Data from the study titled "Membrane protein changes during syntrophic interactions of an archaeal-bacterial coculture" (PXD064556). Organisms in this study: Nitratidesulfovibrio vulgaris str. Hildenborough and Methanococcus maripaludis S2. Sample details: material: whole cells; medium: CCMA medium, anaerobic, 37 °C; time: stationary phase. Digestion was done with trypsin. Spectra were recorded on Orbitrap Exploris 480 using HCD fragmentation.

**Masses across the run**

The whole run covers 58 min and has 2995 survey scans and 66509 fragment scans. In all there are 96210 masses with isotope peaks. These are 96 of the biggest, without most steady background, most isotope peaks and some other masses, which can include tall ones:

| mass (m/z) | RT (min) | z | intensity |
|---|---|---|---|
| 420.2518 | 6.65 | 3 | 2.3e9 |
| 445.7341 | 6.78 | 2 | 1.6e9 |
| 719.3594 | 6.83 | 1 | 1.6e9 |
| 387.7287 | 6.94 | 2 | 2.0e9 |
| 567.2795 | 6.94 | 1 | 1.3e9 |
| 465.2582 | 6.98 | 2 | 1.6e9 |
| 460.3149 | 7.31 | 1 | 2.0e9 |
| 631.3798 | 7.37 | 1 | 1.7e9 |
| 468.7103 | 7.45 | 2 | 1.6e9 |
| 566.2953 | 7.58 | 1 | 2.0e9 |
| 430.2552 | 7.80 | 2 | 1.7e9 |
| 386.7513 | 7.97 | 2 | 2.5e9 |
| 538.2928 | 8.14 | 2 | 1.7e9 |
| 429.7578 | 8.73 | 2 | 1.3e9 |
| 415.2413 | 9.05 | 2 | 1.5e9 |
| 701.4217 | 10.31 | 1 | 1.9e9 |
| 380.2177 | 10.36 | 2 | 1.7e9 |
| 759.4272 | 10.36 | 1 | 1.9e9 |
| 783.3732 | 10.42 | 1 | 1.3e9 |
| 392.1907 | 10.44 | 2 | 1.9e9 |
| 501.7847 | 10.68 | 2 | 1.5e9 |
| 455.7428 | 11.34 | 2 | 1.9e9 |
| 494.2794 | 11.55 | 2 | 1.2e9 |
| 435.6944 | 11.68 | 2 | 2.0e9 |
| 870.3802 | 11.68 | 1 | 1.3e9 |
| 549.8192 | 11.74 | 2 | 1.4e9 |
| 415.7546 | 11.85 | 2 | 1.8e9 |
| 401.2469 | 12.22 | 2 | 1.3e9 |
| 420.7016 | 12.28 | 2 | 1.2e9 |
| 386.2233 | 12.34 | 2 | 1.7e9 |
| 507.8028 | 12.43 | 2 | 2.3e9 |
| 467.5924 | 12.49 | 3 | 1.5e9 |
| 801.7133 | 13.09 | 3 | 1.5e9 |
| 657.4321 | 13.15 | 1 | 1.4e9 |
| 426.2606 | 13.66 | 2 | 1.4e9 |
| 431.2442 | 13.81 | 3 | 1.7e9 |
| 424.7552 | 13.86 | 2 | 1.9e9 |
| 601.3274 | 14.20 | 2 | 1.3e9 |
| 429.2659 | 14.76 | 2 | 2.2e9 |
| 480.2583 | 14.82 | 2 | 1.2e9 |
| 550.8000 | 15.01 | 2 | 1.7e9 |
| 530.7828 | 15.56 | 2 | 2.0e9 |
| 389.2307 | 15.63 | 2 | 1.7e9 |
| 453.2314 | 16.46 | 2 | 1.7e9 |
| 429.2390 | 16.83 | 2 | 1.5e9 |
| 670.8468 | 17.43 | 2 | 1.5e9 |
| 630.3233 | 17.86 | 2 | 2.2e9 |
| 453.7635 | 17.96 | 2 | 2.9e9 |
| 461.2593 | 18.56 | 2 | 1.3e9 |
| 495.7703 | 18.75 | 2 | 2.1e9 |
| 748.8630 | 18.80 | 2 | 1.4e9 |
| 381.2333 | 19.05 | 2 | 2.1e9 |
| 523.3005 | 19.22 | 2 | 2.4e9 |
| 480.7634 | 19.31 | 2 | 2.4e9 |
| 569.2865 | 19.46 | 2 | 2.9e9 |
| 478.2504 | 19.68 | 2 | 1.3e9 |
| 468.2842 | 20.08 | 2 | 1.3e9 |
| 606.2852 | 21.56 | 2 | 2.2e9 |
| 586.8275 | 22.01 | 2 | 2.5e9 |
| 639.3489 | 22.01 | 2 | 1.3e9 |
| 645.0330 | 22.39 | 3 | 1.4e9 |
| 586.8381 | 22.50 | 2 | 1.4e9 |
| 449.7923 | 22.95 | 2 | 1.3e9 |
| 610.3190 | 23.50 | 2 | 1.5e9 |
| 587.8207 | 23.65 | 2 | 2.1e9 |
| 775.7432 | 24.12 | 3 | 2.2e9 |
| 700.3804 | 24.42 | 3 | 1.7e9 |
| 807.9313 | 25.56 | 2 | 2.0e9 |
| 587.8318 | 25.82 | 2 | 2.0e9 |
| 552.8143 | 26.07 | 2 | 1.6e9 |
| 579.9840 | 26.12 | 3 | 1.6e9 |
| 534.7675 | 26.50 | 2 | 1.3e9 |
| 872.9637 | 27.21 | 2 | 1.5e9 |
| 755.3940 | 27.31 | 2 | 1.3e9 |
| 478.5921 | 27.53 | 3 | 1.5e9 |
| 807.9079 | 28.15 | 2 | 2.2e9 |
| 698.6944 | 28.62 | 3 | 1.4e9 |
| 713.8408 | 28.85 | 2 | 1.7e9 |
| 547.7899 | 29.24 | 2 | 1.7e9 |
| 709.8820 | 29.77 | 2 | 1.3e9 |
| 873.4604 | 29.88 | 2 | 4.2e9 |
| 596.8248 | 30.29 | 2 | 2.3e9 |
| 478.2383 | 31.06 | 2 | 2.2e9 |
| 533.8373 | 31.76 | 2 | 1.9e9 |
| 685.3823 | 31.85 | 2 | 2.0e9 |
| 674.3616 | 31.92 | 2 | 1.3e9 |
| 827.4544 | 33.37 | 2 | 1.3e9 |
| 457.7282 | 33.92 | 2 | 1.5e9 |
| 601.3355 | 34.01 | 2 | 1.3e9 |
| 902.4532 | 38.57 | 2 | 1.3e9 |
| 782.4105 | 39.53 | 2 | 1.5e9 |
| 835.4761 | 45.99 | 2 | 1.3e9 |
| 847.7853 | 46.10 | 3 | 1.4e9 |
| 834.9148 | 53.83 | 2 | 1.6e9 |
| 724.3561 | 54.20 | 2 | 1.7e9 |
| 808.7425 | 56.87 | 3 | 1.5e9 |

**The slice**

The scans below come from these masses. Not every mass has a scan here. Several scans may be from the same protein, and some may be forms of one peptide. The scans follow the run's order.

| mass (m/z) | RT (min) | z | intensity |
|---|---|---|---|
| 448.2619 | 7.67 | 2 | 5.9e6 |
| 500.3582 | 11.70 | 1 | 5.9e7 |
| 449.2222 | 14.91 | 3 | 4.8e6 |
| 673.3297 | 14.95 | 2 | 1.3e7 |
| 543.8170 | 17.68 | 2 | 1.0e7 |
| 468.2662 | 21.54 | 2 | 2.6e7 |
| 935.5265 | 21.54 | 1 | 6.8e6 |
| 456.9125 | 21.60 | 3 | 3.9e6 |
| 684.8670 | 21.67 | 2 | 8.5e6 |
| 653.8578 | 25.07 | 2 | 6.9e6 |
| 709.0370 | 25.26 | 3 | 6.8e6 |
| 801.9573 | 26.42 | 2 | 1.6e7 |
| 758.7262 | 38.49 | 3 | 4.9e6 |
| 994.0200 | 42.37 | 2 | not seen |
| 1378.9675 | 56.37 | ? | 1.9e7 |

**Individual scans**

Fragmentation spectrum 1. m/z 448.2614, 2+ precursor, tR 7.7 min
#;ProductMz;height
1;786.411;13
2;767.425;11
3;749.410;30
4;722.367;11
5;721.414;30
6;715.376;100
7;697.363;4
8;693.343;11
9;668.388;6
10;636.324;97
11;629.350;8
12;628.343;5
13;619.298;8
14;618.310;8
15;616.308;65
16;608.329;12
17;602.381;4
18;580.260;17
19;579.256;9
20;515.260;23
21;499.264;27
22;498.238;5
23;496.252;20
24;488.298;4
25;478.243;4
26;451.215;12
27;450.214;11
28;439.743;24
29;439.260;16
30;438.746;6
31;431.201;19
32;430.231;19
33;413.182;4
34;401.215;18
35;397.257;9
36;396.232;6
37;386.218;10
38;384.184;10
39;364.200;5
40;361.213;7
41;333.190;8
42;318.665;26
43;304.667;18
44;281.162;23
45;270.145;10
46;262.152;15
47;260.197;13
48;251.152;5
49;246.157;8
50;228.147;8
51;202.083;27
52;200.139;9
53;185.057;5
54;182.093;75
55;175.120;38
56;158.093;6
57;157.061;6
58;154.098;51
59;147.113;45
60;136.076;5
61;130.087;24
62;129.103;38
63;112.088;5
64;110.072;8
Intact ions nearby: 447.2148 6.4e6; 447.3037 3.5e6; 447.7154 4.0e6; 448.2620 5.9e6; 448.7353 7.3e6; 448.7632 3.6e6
Fragment annotation:
147.113: y1 +K
260.197: y2 +I
397.257: y3 +H
668.388: y5 +RD
499.264: b4
636.324: b5 +H
318.665: b5^2+
749.410: b6 +I
129.103: y1-18
130.087: y1-17
618.310: b5-18
619.298: b5-17
200.139: a2
608.329: a5
721.414: a6
439.260: precursor-18^2+
439.743: precursor-17^2+
110.072: imm H
112.088: imm R-17
Peptide: NIRDHIK, 95%
Source protein: Translation initiation factor 2 subunit alpha (aIF2 alpha, Q6LWK2, Methanococcus maripaludis)

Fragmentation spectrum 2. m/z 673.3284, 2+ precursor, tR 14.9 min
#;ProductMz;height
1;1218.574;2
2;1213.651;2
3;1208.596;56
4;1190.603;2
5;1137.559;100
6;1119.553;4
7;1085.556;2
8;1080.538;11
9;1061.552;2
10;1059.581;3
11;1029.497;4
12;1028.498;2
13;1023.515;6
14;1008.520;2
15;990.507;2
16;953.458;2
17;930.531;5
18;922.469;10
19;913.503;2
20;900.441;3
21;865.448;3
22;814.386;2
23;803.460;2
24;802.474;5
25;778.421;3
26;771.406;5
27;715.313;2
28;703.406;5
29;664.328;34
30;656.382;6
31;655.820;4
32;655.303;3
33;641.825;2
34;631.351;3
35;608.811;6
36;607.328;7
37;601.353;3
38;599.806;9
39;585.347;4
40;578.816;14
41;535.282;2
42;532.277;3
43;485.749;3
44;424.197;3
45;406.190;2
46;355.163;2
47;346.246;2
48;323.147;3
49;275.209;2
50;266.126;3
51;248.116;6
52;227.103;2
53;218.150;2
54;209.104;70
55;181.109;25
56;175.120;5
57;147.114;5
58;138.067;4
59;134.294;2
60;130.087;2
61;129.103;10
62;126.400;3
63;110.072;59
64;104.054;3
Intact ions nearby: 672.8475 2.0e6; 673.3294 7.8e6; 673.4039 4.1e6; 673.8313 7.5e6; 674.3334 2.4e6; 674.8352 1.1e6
Fragment annotation:
532.277: y4
631.351: y5 +V
778.421: y6 +F
865.448: y7 +S
922.469: y8 +G
1023.515: y9 +T
1080.538: y10 +G
1137.559: y11 +G
1208.596: y12 +A
209.104: b2 +HA
266.126: b3 +G
323.147: b4 +G
424.197: b5 +T
715.313: b8 +GSF
814.386: b9 +V
485.749: b10^2+ +R
535.282: b11^2+ +V
599.806: b12^2+ +E
1119.553: y11-18
248.116: b3-18
406.190: b5-18
953.458: b10-17
181.109: a2
664.328: precursor-18^2+
110.072: imm H
Peptide: HAGGTGSFVRVEE, 90%
Source protein: Translation initiation factor 2 subunit alpha (aIF2 alpha, Q6LWK2, Methanococcus maripaludis)
Likely interfering peptide: MGPEQVEEVAKK/2 at m/z 672.85, with y1 147.114, y2 275.209, y3 346.246, y6 703.406, y7 802.474, y8 930.531, y11 1213.651

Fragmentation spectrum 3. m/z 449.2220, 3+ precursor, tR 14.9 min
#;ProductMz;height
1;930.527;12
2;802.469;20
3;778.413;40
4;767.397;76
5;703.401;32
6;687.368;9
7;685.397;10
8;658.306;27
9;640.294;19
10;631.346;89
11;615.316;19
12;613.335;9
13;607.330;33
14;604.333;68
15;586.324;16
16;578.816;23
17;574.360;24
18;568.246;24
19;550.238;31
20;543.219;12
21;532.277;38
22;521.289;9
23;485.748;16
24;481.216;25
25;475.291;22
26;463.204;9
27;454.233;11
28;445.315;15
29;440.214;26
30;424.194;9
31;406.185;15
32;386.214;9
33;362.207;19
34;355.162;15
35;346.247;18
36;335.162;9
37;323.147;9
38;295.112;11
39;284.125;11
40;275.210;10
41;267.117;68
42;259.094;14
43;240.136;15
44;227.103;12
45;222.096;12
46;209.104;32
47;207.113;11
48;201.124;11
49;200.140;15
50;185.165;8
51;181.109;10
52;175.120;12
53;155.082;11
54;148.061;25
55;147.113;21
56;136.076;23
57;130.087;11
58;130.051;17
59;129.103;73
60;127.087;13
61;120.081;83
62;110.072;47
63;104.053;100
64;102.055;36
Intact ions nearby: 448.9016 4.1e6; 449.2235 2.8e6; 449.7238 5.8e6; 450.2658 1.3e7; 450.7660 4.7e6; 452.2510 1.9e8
The same neutral mass as scan 2, in a different charge state and at about the same time. Shared peaks include scan 2's b2, b4, b5, b10^2+, y4, y5 and y6.
Fragment annotation:
148.061: y1 +E
532.277: y4 +RVE
631.346: y5 +V
778.413: y6 +F
209.104: b2 +HA
323.147: b4 +GG
424.194: b5 +T
481.216: b6 +G
568.246: b7 +S
485.748: b10^2+ +FVR
130.051: y1-18
259.094: y2-18
613.335: y5-18
406.185: b5-18
463.204: b6-18
550.238: b7-18
181.109: a2
102.055: imm E
110.072: imm H
120.081: imm F
Peptide: HAGGTGSFVRVEE, 99%
Source protein: Translation initiation factor 2 subunit alpha (aIF2 alpha, Q6LWK2, Methanococcus maripaludis)
Likely interfering peptide: MGPEQVEEVAKK/3 at m/z 448.90, with y1 147.113, y2 275.210, y3 346.247, y4 445.315, y5 574.360, y6 703.401, y7 802.469, y8 930.527

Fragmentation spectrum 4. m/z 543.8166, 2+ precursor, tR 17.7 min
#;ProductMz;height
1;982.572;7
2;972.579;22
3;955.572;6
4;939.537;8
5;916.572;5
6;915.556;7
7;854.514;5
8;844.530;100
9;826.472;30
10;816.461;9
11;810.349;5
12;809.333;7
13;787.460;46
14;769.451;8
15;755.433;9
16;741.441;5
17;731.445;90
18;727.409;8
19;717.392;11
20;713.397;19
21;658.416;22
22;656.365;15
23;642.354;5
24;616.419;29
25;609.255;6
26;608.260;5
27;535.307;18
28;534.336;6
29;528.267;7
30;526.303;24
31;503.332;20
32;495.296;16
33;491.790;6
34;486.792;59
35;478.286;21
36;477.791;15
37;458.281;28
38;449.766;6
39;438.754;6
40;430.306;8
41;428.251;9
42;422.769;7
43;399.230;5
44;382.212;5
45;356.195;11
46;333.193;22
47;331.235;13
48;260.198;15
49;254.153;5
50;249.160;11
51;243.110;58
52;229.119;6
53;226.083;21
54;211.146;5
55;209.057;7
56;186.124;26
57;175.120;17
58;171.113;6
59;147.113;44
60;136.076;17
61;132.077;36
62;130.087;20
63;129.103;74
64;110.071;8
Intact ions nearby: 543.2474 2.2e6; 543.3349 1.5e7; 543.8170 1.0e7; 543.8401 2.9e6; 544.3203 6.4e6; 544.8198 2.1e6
Fragment annotation:
175.120: y1 +R
503.332: y4 +SLK
616.419: y5 +L
731.445: y6 +D
844.530: y7 +I
422.769: y7^2+
972.579: y8 +Q
486.792: y8^2+
243.110: b2 +NQ
356.195: b3 +I
955.572: y8-17
477.791: y8-18^2+
478.286: y8-17^2+
226.083: b2-17
535.307: precursor-17^2+
229.119: int ID
Peptide: NQIDLSLKR, 90%
Source protein: Translation initiation factor 2 subunit alpha (aIF2 alpha, Q6LWK2, Methanococcus maripaludis)
Likely interfering peptide: LGKEDIVAIK/2 at m/z 543.33, with y1 147.113, b2 171.113, y2 260.198, y3 331.235, b4 428.251, y4 430.306, b6 656.365, y6 658.416, b7 755.433, y7 787.460, b8 826.472, y8 915.556

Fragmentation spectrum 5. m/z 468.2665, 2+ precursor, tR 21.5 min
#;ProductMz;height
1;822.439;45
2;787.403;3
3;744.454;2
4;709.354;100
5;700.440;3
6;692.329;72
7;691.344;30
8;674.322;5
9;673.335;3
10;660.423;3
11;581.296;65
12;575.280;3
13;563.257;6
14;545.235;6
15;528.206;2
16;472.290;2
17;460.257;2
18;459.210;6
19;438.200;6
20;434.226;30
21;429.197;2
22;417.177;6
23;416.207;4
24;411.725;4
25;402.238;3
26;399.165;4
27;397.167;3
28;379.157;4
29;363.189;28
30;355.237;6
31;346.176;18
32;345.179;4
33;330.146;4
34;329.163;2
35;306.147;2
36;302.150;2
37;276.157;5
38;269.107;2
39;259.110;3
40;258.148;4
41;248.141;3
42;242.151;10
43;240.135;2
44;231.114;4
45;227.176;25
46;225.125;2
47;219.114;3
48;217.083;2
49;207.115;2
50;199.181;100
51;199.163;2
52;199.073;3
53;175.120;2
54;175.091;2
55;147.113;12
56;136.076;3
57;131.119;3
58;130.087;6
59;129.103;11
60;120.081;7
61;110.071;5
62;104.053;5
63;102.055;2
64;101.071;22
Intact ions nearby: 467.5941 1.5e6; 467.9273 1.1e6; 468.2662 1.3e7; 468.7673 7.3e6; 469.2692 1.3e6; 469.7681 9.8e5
Fragment annotation:
147.113: y1 +K
276.157: y2 +E
363.189: y3 +S
434.226: y4 +A
581.296: y5 +F
709.354: y6 +Q
822.439: y7 +L
411.725: y7^2+
227.176: b2 +LL
355.237: b3 +Q
129.103: y1-18
130.087: y1-17
258.148: y2-18
345.179: y3-18
691.344: y6-18
692.329: y6-17
346.176: y6-18^2+
199.181: a2
199.073: int SE-18
217.083: int SE
219.114: int FA
242.151: int LQ
306.147: int FAS
460.257: int LQFA
101.071: imm Q
102.055: imm E
120.081: imm F
Peptide: LLQFASEK, 99%
Source protein: Translation initiation factor 2 subunit alpha (aIF2 alpha, Q6LWK2, Methanococcus maripaludis)

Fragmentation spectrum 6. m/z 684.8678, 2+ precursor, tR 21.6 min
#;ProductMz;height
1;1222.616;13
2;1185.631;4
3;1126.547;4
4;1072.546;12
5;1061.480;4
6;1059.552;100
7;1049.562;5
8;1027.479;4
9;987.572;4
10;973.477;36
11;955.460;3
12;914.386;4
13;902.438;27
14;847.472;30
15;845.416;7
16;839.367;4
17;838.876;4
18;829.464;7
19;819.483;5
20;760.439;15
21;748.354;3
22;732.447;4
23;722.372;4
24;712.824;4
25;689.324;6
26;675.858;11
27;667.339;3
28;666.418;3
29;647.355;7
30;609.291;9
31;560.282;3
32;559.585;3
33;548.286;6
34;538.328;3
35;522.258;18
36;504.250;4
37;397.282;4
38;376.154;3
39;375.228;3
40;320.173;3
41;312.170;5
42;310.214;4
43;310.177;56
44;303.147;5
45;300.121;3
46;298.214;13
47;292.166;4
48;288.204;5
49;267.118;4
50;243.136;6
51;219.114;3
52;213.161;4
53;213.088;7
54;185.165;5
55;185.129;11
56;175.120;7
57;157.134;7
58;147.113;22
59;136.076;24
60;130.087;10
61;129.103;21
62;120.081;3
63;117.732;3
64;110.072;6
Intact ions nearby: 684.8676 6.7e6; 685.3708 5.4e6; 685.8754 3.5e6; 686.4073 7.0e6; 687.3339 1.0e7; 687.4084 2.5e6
Fragment annotation:
147.113: y1 +K
310.177: y2 +Y
522.258: y4 +PD
609.291: y5 +S
722.372: y6 +L
1049.562: y9 +VEV
320.173: b2 +YR
548.286: b4 +VE
647.355: b5 +V
760.439: b6 +L
847.472: b7 +S
1059.552: b9 +PD
1222.616: b10 +Y
129.103: y1-18
130.087: y1-17
292.166: y2-18
504.250: y4-18
303.147: b2-17
829.464: b7-18
732.447: a6
675.858: precursor-18^2+
185.165: int VL-28
213.088: int PD
213.161: int VL
300.121: int SPD
376.154: int PDY
136.076: imm Y
Peptide: YRVEVLSPDYK, 99%
Source protein: Translation initiation factor 2 subunit alpha (aIF2 alpha, Q6LWK2, Methanococcus maripaludis)

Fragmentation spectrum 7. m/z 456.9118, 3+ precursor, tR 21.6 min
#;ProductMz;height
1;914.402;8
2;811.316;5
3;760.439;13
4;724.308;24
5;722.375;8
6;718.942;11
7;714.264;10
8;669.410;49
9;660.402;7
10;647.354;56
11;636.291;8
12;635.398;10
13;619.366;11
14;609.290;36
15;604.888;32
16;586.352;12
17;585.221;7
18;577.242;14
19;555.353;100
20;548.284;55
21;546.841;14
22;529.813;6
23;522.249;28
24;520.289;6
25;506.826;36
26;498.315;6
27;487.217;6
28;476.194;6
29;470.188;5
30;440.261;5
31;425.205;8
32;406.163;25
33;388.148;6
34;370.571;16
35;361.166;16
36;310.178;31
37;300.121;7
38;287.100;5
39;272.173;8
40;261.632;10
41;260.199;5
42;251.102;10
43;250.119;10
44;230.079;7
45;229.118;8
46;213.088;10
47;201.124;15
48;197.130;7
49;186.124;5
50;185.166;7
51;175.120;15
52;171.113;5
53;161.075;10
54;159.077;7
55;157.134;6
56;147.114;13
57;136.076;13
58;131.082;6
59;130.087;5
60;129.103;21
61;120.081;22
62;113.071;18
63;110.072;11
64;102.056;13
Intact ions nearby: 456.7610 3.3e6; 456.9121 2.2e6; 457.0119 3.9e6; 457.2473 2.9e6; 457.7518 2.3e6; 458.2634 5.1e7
Same neutral mass as scan 6, at another charge and at about the same time. The peaks in common include that scan's b4, b5, b6, y1, y2, y5 and y6.
Fragment annotation:
147.114: y1 +K
310.178: y2 +Y
425.205: y3 +D
261.632: y4^2+ +P
609.290: y5 +S
722.375: y6 +L
548.284: b4
647.354: b5 +V
760.439: b6 +L
129.103: y1-18
130.087: y1-17
520.289: a4
300.121: int SPD
102.056: imm E
136.076: imm Y
Peptide: YRVEVLSPDYK, 99%
Source protein: Translation initiation factor 2 subunit alpha (aIF2 alpha, Q6LWK2, Methanococcus maripaludis)

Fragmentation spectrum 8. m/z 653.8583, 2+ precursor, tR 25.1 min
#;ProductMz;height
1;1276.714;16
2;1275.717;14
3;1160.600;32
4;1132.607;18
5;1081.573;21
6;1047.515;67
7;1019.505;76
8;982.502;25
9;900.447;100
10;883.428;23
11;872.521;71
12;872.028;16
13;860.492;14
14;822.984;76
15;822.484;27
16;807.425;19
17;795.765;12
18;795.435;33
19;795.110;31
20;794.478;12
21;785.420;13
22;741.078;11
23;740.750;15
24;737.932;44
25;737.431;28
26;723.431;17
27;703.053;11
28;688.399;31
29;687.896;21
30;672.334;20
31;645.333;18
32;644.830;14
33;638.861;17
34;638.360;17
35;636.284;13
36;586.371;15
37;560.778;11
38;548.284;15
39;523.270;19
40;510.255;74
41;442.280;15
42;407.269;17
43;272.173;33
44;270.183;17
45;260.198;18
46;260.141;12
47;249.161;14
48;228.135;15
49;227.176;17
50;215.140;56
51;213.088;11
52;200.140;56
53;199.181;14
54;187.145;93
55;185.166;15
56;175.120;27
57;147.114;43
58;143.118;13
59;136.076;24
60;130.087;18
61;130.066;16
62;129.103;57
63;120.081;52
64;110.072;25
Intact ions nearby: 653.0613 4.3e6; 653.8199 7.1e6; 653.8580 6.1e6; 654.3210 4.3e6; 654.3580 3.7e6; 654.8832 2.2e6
Fragment annotation:
147.114: y1 +K
260.198: y2 +I
407.269: y3 +F
672.334: b6
785.420: b7 +I
900.447: b8 +D
1047.515: b9 +F
1160.600: b10 +I
129.103: y1-18
130.087: y1-17
883.428: b8-17
1132.607: a10
120.081: imm F
Peptide: RVSEEAIDFIK, 99%
Source protein: Translation initiation factor 2 subunit alpha (aIF2 alpha, Q6LWK2, Methanococcus maripaludis)

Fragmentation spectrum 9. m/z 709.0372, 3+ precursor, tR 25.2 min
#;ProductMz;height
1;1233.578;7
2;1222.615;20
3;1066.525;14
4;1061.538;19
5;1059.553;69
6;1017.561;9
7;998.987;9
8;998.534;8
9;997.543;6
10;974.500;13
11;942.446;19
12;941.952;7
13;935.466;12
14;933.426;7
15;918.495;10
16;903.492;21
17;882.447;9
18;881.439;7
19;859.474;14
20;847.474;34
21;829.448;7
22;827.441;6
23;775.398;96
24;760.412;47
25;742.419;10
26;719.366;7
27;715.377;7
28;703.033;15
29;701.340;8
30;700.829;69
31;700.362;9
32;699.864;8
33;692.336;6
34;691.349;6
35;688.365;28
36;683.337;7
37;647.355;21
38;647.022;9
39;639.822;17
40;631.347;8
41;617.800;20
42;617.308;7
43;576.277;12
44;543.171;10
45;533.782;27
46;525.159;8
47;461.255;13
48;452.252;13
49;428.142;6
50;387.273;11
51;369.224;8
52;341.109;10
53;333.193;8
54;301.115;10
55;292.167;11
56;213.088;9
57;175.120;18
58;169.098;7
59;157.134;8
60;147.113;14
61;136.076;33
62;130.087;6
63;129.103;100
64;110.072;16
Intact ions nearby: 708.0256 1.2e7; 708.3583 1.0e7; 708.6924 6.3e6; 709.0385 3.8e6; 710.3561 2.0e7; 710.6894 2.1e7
Relative to scan 6, the neutral mass is about 756.37 Da heavier. Shared peaks include that scan's b5, b7, b9 and b10. Moved by the same mass: scan 6's y1 to 903.492 (y8 here).
Fragment annotation:
175.120: y1 +R
387.273: y3 +VL
631.347: y5 +ED
688.365: y6 +G
775.398: y7 +S
903.492: y8 +K
452.252: y8^2+
533.782: y9^2+ +Y
639.822: y11^2+ +PD
683.337: y12^2+ +S
647.355: b5
847.474: b7 +LS
1059.553: b9 +PD
1222.615: b10 +Y
703.033: precursor-18^3+
213.088: int PD
292.167: int YK
136.076: imm Y
Peptide: YRVEVLSPDYKSGEDVLR, 99%
Source protein: Translation initiation factor 2 subunit alpha (aIF2 alpha, Q6LWK2, Methanococcus maripaludis)

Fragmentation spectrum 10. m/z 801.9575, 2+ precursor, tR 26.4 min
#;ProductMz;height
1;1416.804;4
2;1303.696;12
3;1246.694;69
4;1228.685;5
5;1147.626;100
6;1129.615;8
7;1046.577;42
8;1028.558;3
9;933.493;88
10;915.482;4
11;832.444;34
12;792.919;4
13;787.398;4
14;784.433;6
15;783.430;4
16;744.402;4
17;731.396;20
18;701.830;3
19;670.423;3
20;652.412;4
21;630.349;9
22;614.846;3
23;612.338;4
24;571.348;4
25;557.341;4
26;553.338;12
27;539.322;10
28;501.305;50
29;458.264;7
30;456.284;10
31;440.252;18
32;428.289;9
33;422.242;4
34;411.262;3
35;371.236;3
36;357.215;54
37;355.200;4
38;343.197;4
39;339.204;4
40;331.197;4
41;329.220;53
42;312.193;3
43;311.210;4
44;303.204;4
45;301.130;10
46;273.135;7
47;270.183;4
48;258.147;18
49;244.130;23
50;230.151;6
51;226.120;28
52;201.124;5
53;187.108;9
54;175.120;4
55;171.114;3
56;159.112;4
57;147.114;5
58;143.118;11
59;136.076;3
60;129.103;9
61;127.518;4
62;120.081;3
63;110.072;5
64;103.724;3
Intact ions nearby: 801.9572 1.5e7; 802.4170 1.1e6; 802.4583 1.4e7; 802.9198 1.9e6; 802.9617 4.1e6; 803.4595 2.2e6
Fragment annotation:
147.114: y1 +K
303.204: y3 +GV
501.305: y5 +PT
630.349: y6 +E
731.396: y7 +T
832.444: y8 +T
933.493: y9 +T
1046.577: y10 +L
1147.626: y11 +T
1246.694: y12 +V
1416.804: y14 +GI
187.108: b2 +VS
244.130: b3 +G
357.215: b4 +I
456.284: b5 +V
670.423: b7 +TL
129.103: y1-18
612.338: y6-18
915.482: y9-18
1028.558: y10-18
1129.615: y11-18
1228.685: y12-18
614.846: y12-18^2+
226.120: b3-18
339.204: b4-18
539.322: b6-18
652.412: b7-18
159.112: a2
329.220: a4
428.289: a5
143.118: int GI-28
171.114: int GI
201.124: int VT
258.147: int SGI
270.183: int GIV
355.200: int PTGV
Peptide: VSGIVTLTTTEPTGVK, 99%
Source protein: Translation initiation factor 2 subunit alpha (aIF2 alpha, Q6LWK2, Methanococcus maripaludis)

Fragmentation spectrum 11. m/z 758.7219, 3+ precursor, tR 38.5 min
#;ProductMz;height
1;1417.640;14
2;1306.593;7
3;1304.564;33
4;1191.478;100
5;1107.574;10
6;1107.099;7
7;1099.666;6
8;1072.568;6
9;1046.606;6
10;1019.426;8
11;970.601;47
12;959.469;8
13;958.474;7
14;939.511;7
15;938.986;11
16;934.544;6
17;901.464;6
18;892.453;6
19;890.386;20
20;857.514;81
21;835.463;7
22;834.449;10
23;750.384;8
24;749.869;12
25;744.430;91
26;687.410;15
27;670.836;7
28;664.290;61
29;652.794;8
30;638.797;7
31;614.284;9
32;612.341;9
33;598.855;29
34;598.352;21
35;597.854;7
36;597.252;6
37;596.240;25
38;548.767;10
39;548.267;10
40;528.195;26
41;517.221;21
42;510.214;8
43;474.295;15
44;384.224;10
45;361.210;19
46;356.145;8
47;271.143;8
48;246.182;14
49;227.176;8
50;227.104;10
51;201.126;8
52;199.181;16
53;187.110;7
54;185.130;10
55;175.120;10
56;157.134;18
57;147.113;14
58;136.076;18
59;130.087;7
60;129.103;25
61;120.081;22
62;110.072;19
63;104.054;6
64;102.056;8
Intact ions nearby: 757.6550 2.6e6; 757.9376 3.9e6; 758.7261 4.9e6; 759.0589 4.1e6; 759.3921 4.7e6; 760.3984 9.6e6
Fragment annotation:
147.113: y1 +K
246.182: y2 +V
361.210: y3 +D
474.295: y4 +I
687.410: y6 +NV
744.430: y7 +G
857.514: y8 +I
970.601: y9 +I
517.221: b4
664.290: b5 +F
890.386: b7 +PE
1019.426: b8 +E
510.214: b8^2+
1191.478: b10 +GD
596.240: b10^2+
1304.564: b11 +I
1417.640: b12 +I
129.103: y1-18
130.087: y1-17
199.181: int II-28
227.104: int PE
227.176: int II
271.143: int GNV
356.145: int PEE
384.224: int IGNV
528.195: int PEEGD
102.056: imm E
104.054: imm M
120.081: imm F
Peptide: MRNDFPEEGDIIIGNVIDVK, 99%
Source protein: Translation initiation factor 2 subunit alpha (aIF2 alpha, Q6LWK2, Methanococcus maripaludis)

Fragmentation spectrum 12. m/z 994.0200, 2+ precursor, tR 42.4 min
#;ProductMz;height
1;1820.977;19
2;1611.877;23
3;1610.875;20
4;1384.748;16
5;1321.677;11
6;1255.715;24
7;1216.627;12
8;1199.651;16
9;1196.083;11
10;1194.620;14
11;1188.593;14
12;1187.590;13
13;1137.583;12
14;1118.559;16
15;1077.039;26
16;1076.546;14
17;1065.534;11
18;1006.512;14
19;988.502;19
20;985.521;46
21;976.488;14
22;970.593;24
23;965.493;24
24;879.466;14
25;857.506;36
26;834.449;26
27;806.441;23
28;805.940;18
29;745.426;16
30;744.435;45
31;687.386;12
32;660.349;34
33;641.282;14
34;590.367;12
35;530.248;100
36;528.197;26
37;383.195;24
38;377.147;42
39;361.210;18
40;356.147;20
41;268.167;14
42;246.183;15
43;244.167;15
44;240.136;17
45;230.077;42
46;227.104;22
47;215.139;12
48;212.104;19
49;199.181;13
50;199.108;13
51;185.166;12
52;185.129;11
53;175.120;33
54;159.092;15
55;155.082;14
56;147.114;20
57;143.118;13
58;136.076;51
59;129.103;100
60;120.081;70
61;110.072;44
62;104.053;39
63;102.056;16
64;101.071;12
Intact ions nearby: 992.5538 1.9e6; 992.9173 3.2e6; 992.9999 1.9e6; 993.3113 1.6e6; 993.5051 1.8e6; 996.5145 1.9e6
Relative to scan 11, the neutral mass is about 287.12 Da lighter. Recurring here: that scan's y1, y2, y3, y7, y8 and y9.
Fragment annotation:
147.114: y1 +K
246.183: y2 +V
361.210: y3 +D
744.435: y7
857.506: y8 +I
970.593: y9 +I
1255.715: y12 +GDI
1384.748: y13 +E
1610.875: y15 +PE
805.940: y15^2+
879.466: y16^2+ +F
230.077: b2 +ND
377.147: b3 +F
129.103: y1-18
356.147: int PEE
528.197: int PEEGD
641.282: int PEEGDI
102.056: imm E
120.081: imm F
806.441: y15^2+ M+1
1611.877: y15 M+1
Peptide: NDFPEEGDIIIGNVIDVK, 90%
Source protein: Translation initiation factor 2 subunit alpha (aIF2 alpha, Q6LWK2, Methanococcus maripaludis)

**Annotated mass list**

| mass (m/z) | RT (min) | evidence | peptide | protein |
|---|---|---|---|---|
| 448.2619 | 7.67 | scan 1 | NIRDHIK | aIF2 alpha |
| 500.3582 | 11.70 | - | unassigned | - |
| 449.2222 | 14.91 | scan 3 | HAGGTGSFVRVEE | aIF2 alpha |
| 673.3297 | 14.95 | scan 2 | HAGGTGSFVRVEE | aIF2 alpha |
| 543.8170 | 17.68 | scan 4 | NQIDLSLKR | aIF2 alpha |
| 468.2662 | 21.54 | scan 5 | LLQFASEK | aIF2 alpha |
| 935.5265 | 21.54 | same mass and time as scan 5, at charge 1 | LLQFASEK | aIF2 alpha |
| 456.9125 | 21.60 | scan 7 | YRVEVLSPDYK | aIF2 alpha |
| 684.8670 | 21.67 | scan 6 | YRVEVLSPDYK | aIF2 alpha |
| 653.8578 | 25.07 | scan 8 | RVSEEAIDFIK | aIF2 alpha |
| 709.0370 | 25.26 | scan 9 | YRVEVLSPDYKSGEDVLR | aIF2 alpha |
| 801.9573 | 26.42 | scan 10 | VSGIVTLTTTEPTGVK | aIF2 alpha |
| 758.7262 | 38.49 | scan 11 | MRNDFPEEGDIIIGNVIDVK | aIF2 alpha |
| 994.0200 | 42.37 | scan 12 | NDFPEEGDIIIGNVIDVK | aIF2 alpha |
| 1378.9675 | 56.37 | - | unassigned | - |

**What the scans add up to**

- Scans 1, 2, 3, 4, 5, 6, 7, 8, 9, 10, 11 and 12: 10 peptides of Translation initiation factor 2 subunit alpha (aIF2 alpha, Q6LWK2, Methanococcus maripaludis). These scans cover residues 1-20, 50-56, 73-81, 103-110, 178-193, 223-251 and 253-265 of its 265 residues.